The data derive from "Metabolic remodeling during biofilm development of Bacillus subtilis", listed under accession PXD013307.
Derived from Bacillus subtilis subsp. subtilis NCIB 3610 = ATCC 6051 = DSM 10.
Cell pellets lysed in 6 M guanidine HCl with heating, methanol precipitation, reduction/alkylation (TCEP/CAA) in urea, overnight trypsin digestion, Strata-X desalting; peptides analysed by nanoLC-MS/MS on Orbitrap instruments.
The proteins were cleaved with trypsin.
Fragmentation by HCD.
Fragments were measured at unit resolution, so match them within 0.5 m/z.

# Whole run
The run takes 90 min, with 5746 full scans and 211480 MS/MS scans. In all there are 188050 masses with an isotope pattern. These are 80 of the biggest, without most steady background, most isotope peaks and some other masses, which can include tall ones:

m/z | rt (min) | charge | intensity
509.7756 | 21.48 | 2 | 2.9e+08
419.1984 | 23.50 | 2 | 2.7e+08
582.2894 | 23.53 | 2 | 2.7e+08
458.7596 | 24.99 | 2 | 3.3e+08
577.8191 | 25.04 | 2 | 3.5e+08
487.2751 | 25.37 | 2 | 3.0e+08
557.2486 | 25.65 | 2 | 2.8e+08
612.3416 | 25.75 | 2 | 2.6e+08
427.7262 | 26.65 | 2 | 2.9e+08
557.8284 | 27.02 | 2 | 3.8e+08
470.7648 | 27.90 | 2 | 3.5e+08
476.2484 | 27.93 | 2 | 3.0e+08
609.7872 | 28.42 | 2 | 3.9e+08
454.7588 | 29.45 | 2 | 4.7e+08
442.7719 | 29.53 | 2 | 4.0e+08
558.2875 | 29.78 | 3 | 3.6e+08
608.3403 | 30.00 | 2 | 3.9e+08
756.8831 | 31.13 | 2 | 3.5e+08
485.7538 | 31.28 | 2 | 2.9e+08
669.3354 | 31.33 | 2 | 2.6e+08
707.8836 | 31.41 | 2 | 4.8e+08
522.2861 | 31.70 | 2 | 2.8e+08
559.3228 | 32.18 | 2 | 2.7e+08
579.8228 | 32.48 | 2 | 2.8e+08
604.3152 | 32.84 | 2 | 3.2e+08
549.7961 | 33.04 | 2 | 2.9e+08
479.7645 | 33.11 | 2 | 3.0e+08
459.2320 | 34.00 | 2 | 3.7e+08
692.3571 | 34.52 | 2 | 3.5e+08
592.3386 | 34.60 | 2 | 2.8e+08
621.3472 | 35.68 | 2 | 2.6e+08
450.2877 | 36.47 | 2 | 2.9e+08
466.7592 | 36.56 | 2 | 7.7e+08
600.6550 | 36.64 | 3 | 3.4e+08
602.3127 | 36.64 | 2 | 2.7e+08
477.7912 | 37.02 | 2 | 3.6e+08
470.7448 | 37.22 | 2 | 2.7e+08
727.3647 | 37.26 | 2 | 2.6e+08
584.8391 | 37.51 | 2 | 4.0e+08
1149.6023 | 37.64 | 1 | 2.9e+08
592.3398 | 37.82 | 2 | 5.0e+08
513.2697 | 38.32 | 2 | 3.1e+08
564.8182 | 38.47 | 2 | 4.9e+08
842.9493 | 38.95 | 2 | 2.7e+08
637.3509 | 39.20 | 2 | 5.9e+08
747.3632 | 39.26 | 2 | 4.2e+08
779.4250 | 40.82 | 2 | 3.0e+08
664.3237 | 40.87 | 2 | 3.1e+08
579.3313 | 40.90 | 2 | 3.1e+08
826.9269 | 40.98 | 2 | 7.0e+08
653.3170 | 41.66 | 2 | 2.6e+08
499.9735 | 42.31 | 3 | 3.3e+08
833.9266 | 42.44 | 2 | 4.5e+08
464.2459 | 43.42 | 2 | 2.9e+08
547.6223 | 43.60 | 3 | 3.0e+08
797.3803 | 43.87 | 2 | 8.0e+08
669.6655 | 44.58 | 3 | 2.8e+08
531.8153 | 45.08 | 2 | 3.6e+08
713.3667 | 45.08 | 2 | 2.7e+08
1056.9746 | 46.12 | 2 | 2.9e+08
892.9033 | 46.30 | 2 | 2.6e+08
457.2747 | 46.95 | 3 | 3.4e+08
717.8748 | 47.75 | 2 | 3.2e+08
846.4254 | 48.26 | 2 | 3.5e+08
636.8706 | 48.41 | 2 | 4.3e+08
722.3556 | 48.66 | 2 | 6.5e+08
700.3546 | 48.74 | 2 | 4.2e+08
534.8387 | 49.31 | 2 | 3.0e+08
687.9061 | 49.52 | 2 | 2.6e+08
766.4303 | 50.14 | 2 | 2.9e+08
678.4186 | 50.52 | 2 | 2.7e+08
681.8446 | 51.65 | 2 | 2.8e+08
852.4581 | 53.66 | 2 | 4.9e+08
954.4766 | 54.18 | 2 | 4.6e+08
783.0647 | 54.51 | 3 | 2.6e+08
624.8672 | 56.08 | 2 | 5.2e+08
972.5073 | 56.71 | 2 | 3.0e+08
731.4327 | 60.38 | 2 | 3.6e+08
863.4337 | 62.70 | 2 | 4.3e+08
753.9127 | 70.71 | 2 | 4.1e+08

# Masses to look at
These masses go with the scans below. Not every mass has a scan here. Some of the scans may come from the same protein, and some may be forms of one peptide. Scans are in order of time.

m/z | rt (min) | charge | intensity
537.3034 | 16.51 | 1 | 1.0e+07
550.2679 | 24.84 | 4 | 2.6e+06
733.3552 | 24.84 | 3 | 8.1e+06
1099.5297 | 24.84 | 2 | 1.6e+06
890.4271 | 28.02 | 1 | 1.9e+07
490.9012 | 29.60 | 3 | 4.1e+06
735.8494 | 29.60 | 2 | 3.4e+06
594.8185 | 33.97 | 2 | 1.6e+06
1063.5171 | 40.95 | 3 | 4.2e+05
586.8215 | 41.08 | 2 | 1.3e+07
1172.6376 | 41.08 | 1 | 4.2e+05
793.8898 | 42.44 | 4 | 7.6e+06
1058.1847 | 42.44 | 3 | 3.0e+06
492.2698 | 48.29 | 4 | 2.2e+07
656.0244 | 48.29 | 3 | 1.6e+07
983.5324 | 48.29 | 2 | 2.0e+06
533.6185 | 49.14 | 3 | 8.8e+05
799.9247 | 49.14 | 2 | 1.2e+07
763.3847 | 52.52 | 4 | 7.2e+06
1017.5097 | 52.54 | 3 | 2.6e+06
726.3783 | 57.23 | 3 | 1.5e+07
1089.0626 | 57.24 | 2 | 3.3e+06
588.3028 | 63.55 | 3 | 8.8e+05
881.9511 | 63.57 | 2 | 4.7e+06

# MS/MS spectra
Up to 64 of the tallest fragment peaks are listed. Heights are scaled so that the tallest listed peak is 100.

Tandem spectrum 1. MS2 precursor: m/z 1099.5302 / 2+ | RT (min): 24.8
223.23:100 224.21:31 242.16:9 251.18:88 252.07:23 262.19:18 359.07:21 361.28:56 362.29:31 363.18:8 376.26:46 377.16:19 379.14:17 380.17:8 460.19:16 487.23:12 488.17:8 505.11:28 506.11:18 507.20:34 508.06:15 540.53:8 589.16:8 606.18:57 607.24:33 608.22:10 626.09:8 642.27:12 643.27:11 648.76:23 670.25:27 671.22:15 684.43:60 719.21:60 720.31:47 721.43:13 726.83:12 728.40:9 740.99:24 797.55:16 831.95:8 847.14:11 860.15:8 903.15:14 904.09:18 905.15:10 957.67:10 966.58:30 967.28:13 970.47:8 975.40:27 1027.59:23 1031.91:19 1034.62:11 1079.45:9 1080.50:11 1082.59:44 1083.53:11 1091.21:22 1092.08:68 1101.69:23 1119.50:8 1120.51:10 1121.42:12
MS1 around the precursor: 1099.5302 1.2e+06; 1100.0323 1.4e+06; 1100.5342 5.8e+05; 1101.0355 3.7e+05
Explained peaks:
- y2, 262.19
- y3, 376.26
- y4, 505.11
- y5, 606.18
- y6, 719.21
- y10, 1119.50
- b2, 251.18
- b3, 379.14
- b4, 507.20
- b5, 670.25
- b9, 1079.45
- y3-NH3, 359.07
- y5-NH3, 589.16
- a2, 223.23
- a5, 642.27
- b4 iso1, 508.06
- b5 iso1, 671.22
Candidate: HIQQYGTNHSEAILTENDK
Posterior probability: 99%
From: Gamma-glutamyl phosphate reductase (proA, P39821)

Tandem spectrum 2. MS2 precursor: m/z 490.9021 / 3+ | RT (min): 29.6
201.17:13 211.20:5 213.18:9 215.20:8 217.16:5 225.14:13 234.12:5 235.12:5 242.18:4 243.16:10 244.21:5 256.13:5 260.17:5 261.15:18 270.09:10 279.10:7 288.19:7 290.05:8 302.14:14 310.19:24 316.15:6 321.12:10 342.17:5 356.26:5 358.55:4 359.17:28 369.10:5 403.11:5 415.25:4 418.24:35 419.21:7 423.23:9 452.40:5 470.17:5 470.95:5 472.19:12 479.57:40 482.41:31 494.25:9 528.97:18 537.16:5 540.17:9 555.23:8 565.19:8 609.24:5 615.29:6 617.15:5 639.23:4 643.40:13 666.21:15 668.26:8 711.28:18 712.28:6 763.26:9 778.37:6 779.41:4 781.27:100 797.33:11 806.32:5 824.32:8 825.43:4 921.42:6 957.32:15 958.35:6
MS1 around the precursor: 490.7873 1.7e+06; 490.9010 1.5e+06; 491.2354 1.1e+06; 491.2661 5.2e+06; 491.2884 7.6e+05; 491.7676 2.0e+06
Explained peaks:
- y2, 234.12
- y3, 321.12
- y4, 418.24
- y5, 555.23
- y6, 668.26
- y7, 797.33
- y8, 957.32
- y8++, 479.57
- y9++, 528.97
- y12+++, 472.19
- b3, 302.14
- b4, 415.25
- y4 iso1, 419.21
- y8 iso1, 958.35
Candidate: GDELVC(cam)ELHPSSK
Posterior probability: 99%
From: Gamma-glutamyl phosphate reductase (proA, P39821)

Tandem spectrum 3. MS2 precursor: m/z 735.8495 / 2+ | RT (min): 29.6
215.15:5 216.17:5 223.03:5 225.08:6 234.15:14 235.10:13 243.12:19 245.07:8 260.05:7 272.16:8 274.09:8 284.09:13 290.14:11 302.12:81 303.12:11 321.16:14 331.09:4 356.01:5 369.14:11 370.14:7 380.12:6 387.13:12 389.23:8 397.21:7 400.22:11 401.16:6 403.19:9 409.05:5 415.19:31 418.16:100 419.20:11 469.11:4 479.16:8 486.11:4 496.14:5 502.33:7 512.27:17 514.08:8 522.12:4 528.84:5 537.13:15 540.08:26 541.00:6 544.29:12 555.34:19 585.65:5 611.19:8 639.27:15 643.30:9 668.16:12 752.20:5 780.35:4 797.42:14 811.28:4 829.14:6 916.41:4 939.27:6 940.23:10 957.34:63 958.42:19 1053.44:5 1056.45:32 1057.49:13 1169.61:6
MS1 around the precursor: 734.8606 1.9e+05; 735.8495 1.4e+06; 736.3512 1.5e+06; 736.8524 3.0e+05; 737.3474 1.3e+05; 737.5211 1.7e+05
The same neutral mass as scan 2, at another charge and at about the same time. Shared peaks include that scan's y2, y3, y4, y5, y7, y8, y8++ and y9++.
Explained peaks:
- y2, 234.15
- y3, 321.16
- y4, 418.16
- y5, 555.34
- y7, 797.42
- y8, 957.34
- y8++, 479.16
- y9, 1056.45
- y9++, 528.84
- y10, 1169.61
- b3, 302.12
- b4, 415.19
- b8, 916.41
- b9, 1053.44
- y2-H2O, 216.17
- y4-H2O, 400.22
- y7-NH3, 780.35
- b3-H2O, 284.09
- b4-H2O, 397.21
- b5-H2O, 496.14
- a3, 274.09
- a4, 387.13
- y4 iso1, 419.20
- y8 iso1, 958.42
- y9 iso1, 1057.49
Candidate: GDELVC(cam)ELHPSSK
Posterior probability: 99%
From: Gamma-glutamyl phosphate reductase (proA, P39821)

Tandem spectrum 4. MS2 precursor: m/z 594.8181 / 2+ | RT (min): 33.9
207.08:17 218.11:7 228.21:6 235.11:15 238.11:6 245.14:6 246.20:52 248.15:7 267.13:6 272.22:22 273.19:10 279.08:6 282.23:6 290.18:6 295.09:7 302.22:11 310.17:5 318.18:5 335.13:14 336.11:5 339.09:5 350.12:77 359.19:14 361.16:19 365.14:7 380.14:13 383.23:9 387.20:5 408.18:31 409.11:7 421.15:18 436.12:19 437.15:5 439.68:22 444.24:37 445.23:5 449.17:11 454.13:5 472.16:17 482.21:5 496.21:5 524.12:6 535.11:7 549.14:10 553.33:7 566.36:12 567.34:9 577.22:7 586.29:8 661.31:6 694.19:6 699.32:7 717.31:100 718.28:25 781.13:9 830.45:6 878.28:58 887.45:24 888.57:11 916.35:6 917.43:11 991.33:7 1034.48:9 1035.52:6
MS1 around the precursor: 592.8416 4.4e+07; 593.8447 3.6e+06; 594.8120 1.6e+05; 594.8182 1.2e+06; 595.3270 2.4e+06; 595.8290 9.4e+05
Explained peaks:
- y2, 248.15
- y3, 335.13
- y4, 436.12
- y5, 549.14
- y7, 717.31
- y8, 830.45
- y9, 887.45
- y10, 1034.48
- y11++, 566.36
- b3, 302.22
- b5, 472.16
- y3-NH3, 318.18
- y7-H2O, 699.32
- y7-H2O++, 350.12
- b5-H2O, 454.13
- b4 or y7++, 359.19
- y9++ or a5, 444.24
- y4 iso1, 437.15
- y7 iso1, 718.28
- y9 iso1, 888.57
- y10 iso1, 1035.52
Candidate: GPM(ox)GLPALTSTK
Posterior probability: 99%
From: Gamma-glutamyl phosphate reductase (proA, P39821)

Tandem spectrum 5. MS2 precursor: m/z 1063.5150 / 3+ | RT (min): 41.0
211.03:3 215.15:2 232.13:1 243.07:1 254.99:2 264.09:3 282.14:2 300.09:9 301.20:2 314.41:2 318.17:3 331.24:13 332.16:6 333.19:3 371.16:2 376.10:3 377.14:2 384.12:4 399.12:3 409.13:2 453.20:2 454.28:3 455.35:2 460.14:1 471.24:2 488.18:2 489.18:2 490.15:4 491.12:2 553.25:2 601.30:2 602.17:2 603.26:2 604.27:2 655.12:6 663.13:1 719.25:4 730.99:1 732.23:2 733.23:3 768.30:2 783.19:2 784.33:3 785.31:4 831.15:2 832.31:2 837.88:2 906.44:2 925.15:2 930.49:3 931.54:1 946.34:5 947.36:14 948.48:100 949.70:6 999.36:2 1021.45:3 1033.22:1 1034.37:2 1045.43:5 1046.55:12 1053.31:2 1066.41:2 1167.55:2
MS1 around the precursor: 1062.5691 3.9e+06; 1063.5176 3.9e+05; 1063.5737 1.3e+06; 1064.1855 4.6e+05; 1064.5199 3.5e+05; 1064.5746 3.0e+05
Explained peaks:
- y6, 719.25
- y21++, 1167.55
- b3, 318.17
- b26+++, 948.48
- y5-H2O, 604.27
- b3-H2O, 300.09
- b4-H2O, 399.12
Candidate: ESTVPVLETGAGNC(cam)HIFIDETAKPQM(ox)AEK
Posterior probability: 90%
From: Gamma-glutamyl phosphate reductase (proA, P39821)

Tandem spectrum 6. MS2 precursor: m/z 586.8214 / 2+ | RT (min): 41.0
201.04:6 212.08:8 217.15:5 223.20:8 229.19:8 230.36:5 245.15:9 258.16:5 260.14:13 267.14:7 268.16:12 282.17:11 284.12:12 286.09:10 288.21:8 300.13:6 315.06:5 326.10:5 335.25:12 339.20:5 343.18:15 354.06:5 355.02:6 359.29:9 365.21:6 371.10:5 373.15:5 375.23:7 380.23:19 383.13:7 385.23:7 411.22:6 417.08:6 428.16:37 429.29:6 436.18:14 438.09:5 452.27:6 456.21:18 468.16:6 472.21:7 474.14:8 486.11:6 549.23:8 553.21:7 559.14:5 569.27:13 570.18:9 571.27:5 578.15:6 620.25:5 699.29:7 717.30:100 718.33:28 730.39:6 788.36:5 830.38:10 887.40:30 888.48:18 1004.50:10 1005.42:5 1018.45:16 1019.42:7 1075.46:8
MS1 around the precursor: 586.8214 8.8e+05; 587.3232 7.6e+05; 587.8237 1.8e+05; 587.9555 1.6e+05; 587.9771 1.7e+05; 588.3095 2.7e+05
Relative to scan 4, this peptide measures about 15.99 Da lighter. Recurring here: that scan's y3, y4, y5, y7, y8 and y9. Moved by the same mass: scan 4's b3 to 286.09, b5 to 456.21, y10 to 1018.45.
Explained peaks:
- y3, 335.25
- y4, 436.18
- y5, 549.23
- y6, 620.25
- y7, 717.30
- y7++, 359.29
- y8, 830.38
- y9, 887.40
- y10, 1018.45
- b3, 286.09
- b4, 343.18
- b5, 456.21
- b6, 553.21
- y7-H2O, 699.29
- b3-H2O, 268.16
- b5-H2O, 438.09
- a3, 258.16
- a4, 315.06
- a5, 428.16
- y7 iso1, 718.33
- y9 iso1, 888.48
- y10 iso1, 1019.42
Candidate: GPMGLPALTSTK
Posterior probability: 99%
From: Gamma-glutamyl phosphate reductase (proA, P39821)

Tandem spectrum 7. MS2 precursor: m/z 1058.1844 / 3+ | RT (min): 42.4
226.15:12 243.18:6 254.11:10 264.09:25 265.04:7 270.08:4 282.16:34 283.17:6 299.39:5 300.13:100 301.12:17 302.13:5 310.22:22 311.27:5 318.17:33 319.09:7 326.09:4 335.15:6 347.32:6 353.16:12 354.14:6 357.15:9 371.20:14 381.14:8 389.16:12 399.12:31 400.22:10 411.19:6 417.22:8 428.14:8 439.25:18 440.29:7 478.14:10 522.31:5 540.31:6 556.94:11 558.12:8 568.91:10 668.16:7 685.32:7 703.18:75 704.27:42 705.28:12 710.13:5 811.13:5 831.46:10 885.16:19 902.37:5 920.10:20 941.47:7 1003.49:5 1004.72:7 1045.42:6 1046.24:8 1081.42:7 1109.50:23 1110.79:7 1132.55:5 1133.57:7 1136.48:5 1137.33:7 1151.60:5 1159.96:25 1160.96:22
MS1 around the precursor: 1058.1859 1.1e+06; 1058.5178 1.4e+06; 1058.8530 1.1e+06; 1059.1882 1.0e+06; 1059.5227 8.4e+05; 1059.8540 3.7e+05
Compared with scan 5, the neutral mass is about 15.99 Da lighter. The peaks in common include that scan's b3. Shifted by that mass, divided by the ion's charge: that scan's y6 to 703.18, y21++ to 1159.96.
Explained peaks:
- y3, 347.32
- y4, 478.14
- y6, 703.18
- y7, 831.46
- y8, 902.37
- y9, 1003.49
- y10, 1132.55
- y14++, 811.13
- y20++, 1109.50
- y21++, 1159.96
- b3, 318.17
- b4, 417.22
- y6-H2O, 685.32
- b3-H2O, 300.13
- b4-H2O, 399.12
- a4, 389.16
- b4-H2O iso1, 400.22
- y6 iso1, 704.27
Candidate: ESTVPVLETGAGNC(cam)HIFIDETAKPQMAEK
Posterior probability: 90%
From: Gamma-glutamyl phosphate reductase (proA, P39821)

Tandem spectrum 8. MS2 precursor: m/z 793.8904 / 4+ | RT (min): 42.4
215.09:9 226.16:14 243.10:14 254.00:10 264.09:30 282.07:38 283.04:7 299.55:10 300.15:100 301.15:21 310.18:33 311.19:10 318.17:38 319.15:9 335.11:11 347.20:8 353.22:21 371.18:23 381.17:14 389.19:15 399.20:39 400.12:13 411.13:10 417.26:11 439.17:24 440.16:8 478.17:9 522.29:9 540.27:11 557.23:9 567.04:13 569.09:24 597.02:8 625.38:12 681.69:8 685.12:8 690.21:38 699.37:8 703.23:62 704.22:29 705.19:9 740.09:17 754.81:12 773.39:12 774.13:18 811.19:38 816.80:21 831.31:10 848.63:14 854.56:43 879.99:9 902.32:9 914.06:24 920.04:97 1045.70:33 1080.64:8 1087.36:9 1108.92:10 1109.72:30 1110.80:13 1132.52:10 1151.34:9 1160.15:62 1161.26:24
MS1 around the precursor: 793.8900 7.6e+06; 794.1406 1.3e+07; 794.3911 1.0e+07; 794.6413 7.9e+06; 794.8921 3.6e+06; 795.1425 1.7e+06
Same neutral mass as scan 7, in a different charge state and at about the same time. Shared peaks include scan 7's b4, y3, y4, y6, y7, y8, y10 and y14++.
Explained peaks:
- y3, 347.20
- y4, 478.17
- y6, 703.23
- y7, 831.31
- y8, 902.32
- y10, 1132.52
- y10++, 567.04
- y14++, 811.19
- y19++, 1080.64
- y20++, 1108.92
- y23+++, 854.56
- b3, 318.17
- b4, 417.26
- b3-H2O, 300.15
- b4-H2O, 399.20
- b14-H2O++, 699.37
- a4, 389.19
- b4-H2O iso1, 400.12
- y6 iso1, 704.22
Candidate: ESTVPVLETGAGNC(cam)HIFIDETAKPQMAEK
Posterior probability: 99%
From: Gamma-glutamyl phosphate reductase (proA, P39821)

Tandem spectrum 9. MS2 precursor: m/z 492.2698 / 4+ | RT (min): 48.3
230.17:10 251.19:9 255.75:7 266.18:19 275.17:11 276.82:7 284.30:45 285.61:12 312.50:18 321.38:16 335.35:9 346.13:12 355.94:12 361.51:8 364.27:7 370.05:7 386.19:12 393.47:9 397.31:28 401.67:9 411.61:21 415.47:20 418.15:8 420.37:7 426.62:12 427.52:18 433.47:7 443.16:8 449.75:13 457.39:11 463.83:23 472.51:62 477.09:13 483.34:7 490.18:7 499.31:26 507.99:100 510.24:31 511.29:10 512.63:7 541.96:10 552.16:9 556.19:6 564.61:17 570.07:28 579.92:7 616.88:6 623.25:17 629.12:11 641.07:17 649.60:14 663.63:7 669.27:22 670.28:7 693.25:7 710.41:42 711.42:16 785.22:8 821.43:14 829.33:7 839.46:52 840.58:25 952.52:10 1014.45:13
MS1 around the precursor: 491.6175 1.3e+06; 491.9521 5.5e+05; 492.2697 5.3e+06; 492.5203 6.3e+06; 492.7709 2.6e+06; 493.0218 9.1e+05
Explained peaks:
- y2, 284.30
- y3, 397.31
- y4, 510.24
- y4++, 255.75
- y5, 623.25
- y6, 710.41
- y6++, 355.94
- y7, 839.46
- y7++, 420.37
- y8, 952.52
- y8++, 477.09
- y9++, 512.63
- y11++, 649.60
- y11+++, 433.47
- y15+++, 579.92
- b2, 230.17
- b3, 386.19
- b4, 483.34
- b5++, 285.61
- b6, 669.27
- b6++, 335.35
- b7, 829.33
- b7++, 415.47
- b8++, 472.51
- b9, 1014.45
- b9++, 507.99
- b10++, 564.61
- b11++, 629.12
- b14++, 785.22
- y2-H2O, 266.18
- y7-H2O, 821.43
- b5-H2O, 552.16
- y4 iso1, 511.29
- b6 iso1, 670.28
- y6 iso1, 711.42
- y7 iso1, 840.58
Candidate: TQRPSVC(cam)NAIESLLIHK
Posterior probability: 99%
From: Gamma-glutamyl phosphate reductase (proA, P39821)

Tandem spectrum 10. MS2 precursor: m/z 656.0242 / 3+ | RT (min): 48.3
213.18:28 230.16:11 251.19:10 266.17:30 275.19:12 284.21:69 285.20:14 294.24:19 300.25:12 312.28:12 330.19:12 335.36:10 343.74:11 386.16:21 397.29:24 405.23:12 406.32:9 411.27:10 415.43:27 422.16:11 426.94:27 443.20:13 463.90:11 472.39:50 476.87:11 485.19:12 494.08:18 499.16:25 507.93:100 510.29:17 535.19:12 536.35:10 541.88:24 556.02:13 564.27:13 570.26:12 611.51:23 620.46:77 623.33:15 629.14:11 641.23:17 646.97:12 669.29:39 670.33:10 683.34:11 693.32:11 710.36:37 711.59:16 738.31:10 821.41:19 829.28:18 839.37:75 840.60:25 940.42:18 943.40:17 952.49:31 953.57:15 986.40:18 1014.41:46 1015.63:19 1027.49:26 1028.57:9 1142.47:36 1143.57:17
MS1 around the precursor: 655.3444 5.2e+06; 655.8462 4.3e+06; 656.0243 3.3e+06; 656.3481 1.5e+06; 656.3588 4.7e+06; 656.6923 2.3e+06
Same neutral mass as scan 9, in a different charge state and at about the same time. The peaks in common include that scan's y2, y3, y4, y5, y6, y7, y8 and y8++.
Explained peaks:
- y2, 284.21
- y3, 397.29
- y4, 510.29
- y5, 623.33
- y6, 710.36
- y7, 839.37
- y8, 952.49
- y8++, 476.87
- b2, 230.16
- b3, 386.16
- b5, 570.26
- b6, 669.29
- b6++, 335.36
- b7, 829.28
- b7++, 415.43
- b8, 943.40
- b8++, 472.39
- b9, 1014.41
- b9++, 507.93
- b10++, 564.27
- y2-H2O, 266.17
- y6-NH3, 693.32
- y7-H2O, 821.41
- y5++ or y8-H2O+++, 312.28
- b6 iso1, 670.33
- y8 iso1, 953.57
Candidate: TQRPSVC(cam)NAIESLLIHK
Posterior probability: 99%
From: Gamma-glutamyl phosphate reductase (proA, P39821)

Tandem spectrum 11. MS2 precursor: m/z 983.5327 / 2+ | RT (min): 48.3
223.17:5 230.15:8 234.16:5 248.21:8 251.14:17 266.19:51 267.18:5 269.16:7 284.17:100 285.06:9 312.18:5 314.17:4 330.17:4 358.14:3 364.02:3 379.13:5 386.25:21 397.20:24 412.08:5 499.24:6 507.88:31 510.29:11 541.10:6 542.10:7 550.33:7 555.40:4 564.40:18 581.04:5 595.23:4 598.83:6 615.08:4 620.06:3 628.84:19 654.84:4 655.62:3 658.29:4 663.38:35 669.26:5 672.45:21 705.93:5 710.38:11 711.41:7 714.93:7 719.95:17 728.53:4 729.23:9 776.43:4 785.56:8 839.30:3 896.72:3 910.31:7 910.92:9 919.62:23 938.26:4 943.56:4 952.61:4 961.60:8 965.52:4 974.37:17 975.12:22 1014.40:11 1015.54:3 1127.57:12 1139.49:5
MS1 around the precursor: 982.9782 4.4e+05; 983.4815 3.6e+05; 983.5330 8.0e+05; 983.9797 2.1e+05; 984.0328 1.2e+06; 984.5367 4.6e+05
Same neutral mass as scan 10, at another charge and at about the same time. Recurring here: that scan's b9, b9++, b10++, y2, y3, y4, y6 and y8.
Explained peaks:
- y2, 284.17
- y3, 397.20
- y4, 510.29
- y6, 710.38
- y8, 952.61
- b2, 230.15
- b3, 386.25
- b6, 669.26
- b8, 943.56
- b9, 1014.40
- b9++, 507.88
- b10, 1127.57
- b10++, 564.40
- b11++, 628.84
- b12++, 672.45
- b14++, 785.56
- y2-H2O, 266.19
- y3-H2O, 379.13
- b12-H2O++, 663.38
- b13-H2O++, 719.95
- a3, 358.14
- prec-H2O++, 974.37
- b9 iso1, 1015.54
Candidate: TQRPSVC(cam)NAIESLLIHK
Posterior probability: 99%
From: Gamma-glutamyl phosphate reductase (proA, P39821)

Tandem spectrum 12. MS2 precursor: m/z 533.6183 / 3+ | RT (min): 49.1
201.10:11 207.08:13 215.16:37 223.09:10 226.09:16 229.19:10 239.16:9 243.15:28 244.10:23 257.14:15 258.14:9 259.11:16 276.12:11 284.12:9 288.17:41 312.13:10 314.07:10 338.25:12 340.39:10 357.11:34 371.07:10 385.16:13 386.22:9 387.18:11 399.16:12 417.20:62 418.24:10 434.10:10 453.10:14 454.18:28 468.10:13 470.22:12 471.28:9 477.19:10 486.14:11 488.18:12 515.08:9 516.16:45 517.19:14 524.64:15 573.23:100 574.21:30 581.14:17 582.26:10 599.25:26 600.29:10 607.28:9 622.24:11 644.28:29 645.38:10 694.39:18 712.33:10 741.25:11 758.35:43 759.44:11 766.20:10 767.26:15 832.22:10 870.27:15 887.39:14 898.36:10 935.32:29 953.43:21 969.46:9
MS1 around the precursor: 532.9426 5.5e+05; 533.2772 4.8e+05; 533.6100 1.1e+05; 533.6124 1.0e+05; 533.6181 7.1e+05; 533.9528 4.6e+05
Explained peaks:
- y2, 288.17
- y3, 417.20
- y4, 516.16
- y5, 573.23
- y6, 644.28
- y7, 758.35
- y8, 887.39
- y11++, 622.24
- b2, 243.15
- b5, 599.25
- b6, 712.33
- y3-H2O, 399.16
- a2, 215.16
- y3 iso1, 418.24
- y4 iso1, 517.19
- y5 iso1, 574.21
- b5 iso1, 600.29
- y6 iso1, 645.38
- y7 iso1, 759.44
Candidate: ELLDQLENAGVEIR
Posterior probability: 99%
From: Gamma-glutamyl phosphate reductase (proA, P39821)

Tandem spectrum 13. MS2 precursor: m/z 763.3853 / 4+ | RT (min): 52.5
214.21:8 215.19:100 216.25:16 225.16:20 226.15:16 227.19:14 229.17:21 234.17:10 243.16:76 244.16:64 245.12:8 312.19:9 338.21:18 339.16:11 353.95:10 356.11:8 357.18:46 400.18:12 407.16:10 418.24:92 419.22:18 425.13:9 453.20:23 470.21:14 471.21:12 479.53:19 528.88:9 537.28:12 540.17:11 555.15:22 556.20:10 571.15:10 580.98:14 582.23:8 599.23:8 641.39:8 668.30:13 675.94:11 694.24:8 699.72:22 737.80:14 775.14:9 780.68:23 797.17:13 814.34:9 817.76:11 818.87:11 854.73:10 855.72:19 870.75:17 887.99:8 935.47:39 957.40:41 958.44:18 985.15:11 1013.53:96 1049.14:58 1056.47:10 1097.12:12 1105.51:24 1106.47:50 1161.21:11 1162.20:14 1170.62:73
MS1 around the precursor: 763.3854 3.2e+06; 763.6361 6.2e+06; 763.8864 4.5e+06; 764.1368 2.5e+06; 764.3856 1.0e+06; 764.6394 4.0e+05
Relative to scan 2, the neutral mass is about 1579.83 Da heavier. The peaks in common include scan 2's y2, y4, y5, y6, y8 and y9++.
Explained peaks:
- y2, 234.17
- y4, 418.24
- y5, 555.15
- y6, 668.30
- y8, 957.40
- y9, 1056.47
- y9++, 528.88
- y14++, 814.34
- y15++, 870.75
- y18+++, 675.94
- y20++, 1105.51
- b2, 243.16
- b3, 356.11
- b5, 599.23
- y4-H2O, 400.18
- b2-H2O, 225.16
- b3-H2O, 338.21
- b4-H2O, 453.20
- a2, 215.19
- y4 iso1, 419.22
- y5 iso1, 556.20
- y8 iso1, 958.44
Candidate: ELLDQLENAGVEIRGDELVC(cam)ELHPSSK
Posterior probability: 99%
From: Gamma-glutamyl phosphate reductase (proA, P39821)

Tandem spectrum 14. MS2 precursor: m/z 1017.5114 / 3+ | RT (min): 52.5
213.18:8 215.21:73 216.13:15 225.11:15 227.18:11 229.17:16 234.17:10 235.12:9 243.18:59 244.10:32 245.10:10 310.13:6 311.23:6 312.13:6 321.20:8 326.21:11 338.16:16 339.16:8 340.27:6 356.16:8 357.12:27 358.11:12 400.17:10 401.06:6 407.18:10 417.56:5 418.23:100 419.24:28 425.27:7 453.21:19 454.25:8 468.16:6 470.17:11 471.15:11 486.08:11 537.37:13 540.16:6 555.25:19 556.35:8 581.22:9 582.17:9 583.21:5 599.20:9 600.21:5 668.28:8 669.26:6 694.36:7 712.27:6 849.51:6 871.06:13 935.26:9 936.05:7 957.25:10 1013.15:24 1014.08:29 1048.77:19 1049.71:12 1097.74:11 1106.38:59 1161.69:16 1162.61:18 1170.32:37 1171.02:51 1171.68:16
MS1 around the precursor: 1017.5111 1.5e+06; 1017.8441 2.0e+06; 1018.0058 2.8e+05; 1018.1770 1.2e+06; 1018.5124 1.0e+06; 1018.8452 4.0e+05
Same neutral mass as scan 13, at another charge and at about the same time. The peaks in common include scan 13's b2, b3, b5, y2, y4, y5, y6 and y8.
Explained peaks:
- y2, 234.17
- y3, 321.20
- y4, 418.23
- y5, 555.25
- y6, 668.28
- y8, 957.25
- y16++, 935.26
- y18++, 1013.15
- y19++, 1048.77
- y21++, 1170.32
- b2, 243.18
- b3, 356.16
- b5, 599.20
- b6, 712.27
- y4-H2O, 400.17
- b2-H2O, 225.11
- b3-H2O, 338.16
- b4-H2O, 453.21
- b5-H2O, 581.22
- b6-H2O, 694.36
- a2, 215.21
- y4 iso1, 419.24
- b4-H2O iso1, 454.25
- y5 iso1, 556.35
Candidate: ELLDQLENAGVEIRGDELVC(cam)ELHPSSK
Posterior probability: 99%
From: Gamma-glutamyl phosphate reductase (proA, P39821)

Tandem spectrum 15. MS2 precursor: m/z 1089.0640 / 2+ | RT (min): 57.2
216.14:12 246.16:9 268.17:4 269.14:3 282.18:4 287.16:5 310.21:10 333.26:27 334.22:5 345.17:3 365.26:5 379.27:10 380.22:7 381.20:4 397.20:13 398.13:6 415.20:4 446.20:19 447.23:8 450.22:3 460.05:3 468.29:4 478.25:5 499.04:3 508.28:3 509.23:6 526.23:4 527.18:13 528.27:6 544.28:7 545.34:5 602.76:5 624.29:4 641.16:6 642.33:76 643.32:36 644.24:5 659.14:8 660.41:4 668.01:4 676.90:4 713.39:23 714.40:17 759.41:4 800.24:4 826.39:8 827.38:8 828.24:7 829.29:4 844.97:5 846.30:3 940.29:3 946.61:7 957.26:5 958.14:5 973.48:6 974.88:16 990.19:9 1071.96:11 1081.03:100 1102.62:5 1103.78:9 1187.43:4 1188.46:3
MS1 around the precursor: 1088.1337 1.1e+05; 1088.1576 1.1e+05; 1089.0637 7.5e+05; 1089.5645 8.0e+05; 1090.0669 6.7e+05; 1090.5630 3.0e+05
Explained peaks:
- y2, 246.16
- y3, 333.26
- y4, 446.20
- y6, 642.33
- y7, 713.39
- y8, 826.39
- y9, 973.48
- y10, 1102.62
- b3, 287.16
- b4, 415.20
- b5, 544.28
- b6, 659.14
- y6-H2O, 624.29
- b4-H2O, 397.20
- b5-H2O, 526.23
- b5-NH3, 527.18
- b6-H2O, 641.16
- b7-H2O, 827.38
- b8-NH3, 957.26
- b10-NH3, 1187.43
- prec-NH3++, 1081.03
- y4 iso1, 447.23
- y6 iso1, 643.32
- b10-NH3 iso1, 1188.46
Candidate: QASKEDWETEFLAPVLSVK
Posterior probability: 99%
From: Gamma-glutamyl phosphate reductase (proA, P39821)

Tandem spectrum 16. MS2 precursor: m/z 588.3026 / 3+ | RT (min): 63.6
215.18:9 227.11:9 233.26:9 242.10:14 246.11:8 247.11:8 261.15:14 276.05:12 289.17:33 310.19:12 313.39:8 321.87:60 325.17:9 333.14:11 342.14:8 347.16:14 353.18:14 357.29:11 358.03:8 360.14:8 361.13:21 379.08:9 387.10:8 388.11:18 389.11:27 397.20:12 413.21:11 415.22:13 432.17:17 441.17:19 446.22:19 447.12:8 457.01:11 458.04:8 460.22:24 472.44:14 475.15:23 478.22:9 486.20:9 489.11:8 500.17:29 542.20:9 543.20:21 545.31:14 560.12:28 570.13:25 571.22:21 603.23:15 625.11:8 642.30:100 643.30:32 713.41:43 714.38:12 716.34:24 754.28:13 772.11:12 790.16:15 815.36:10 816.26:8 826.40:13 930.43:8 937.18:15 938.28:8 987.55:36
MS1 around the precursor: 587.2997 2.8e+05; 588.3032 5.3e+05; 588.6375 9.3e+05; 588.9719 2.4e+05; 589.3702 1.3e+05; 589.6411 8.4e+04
Against scan 15, the neutral mass is about 414.23 Da lighter. Recurring here: that scan's y2, y3, y4, y6, y7 and y8.
Explained peaks:
- y2, 246.11
- y3, 333.14
- y4, 446.22
- y5, 545.31
- y6, 642.30
- y6++, 321.87
- y7, 713.41
- y7++, 357.29
- y8, 826.40
- b4, 560.12
- b6, 790.16
- b7-H2O++, 460.22
- y4 iso1, 447.12
- y6 iso1, 643.30
- y7 iso1, 714.38
Candidate: EDWETEFLAPVLSVK
Posterior probability: 99%
From: Gamma-glutamyl phosphate reductase (proA, P39821)

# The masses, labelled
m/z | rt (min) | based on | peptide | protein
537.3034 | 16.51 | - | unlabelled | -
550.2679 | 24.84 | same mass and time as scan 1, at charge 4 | HIQQYGTNHSEAILTENDK | proA
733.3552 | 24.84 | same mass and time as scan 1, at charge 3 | HIQQYGTNHSEAILTENDK | proA
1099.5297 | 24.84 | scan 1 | HIQQYGTNHSEAILTENDK | proA
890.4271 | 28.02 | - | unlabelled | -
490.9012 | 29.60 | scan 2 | GDELVC(cam)ELHPSSK | proA
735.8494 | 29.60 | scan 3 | GDELVC(cam)ELHPSSK | proA
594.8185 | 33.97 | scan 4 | GPM(ox)GLPALTSTK | proA
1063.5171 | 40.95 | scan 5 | ESTVPVLETGAGNC(cam)HIFIDETAKPQM(ox)AEK | proA
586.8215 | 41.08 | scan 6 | GPMGLPALTSTK | proA
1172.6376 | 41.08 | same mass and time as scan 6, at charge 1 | GPMGLPALTSTK | proA
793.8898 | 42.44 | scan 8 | ESTVPVLETGAGNC(cam)HIFIDETAKPQMAEK | proA
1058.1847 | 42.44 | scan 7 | ESTVPVLETGAGNC(cam)HIFIDETAKPQMAEK | proA
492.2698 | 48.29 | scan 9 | TQRPSVC(cam)NAIESLLIHK | proA
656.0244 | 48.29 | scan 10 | TQRPSVC(cam)NAIESLLIHK | proA
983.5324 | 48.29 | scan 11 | TQRPSVC(cam)NAIESLLIHK | proA
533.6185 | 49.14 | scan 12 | ELLDQLENAGVEIR | proA
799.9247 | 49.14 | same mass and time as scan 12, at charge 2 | ELLDQLENAGVEIR | proA
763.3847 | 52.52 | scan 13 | ELLDQLENAGVEIRGDELVC(cam)ELHPSSK | proA
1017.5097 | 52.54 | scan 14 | ELLDQLENAGVEIRGDELVC(cam)ELHPSSK | proA
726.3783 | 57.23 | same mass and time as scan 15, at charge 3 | QASKEDWETEFLAPVLSVK | proA
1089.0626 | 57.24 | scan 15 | QASKEDWETEFLAPVLSVK | proA
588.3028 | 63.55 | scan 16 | EDWETEFLAPVLSVK | proA
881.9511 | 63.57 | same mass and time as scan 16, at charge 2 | EDWETEFLAPVLSVK | proA

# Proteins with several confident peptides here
- Scans 1, 2, 3, 4, 5, 6, 7, 8, 9, 10, 11, 12, 13, 14, 15 and 16: 9 peptides of Gamma-glutamyl phosphate reductase (proA, P39821). These scans cover residues 214-242, 249-265, 274-319, 330-348 and 393-404 of its 415 residues.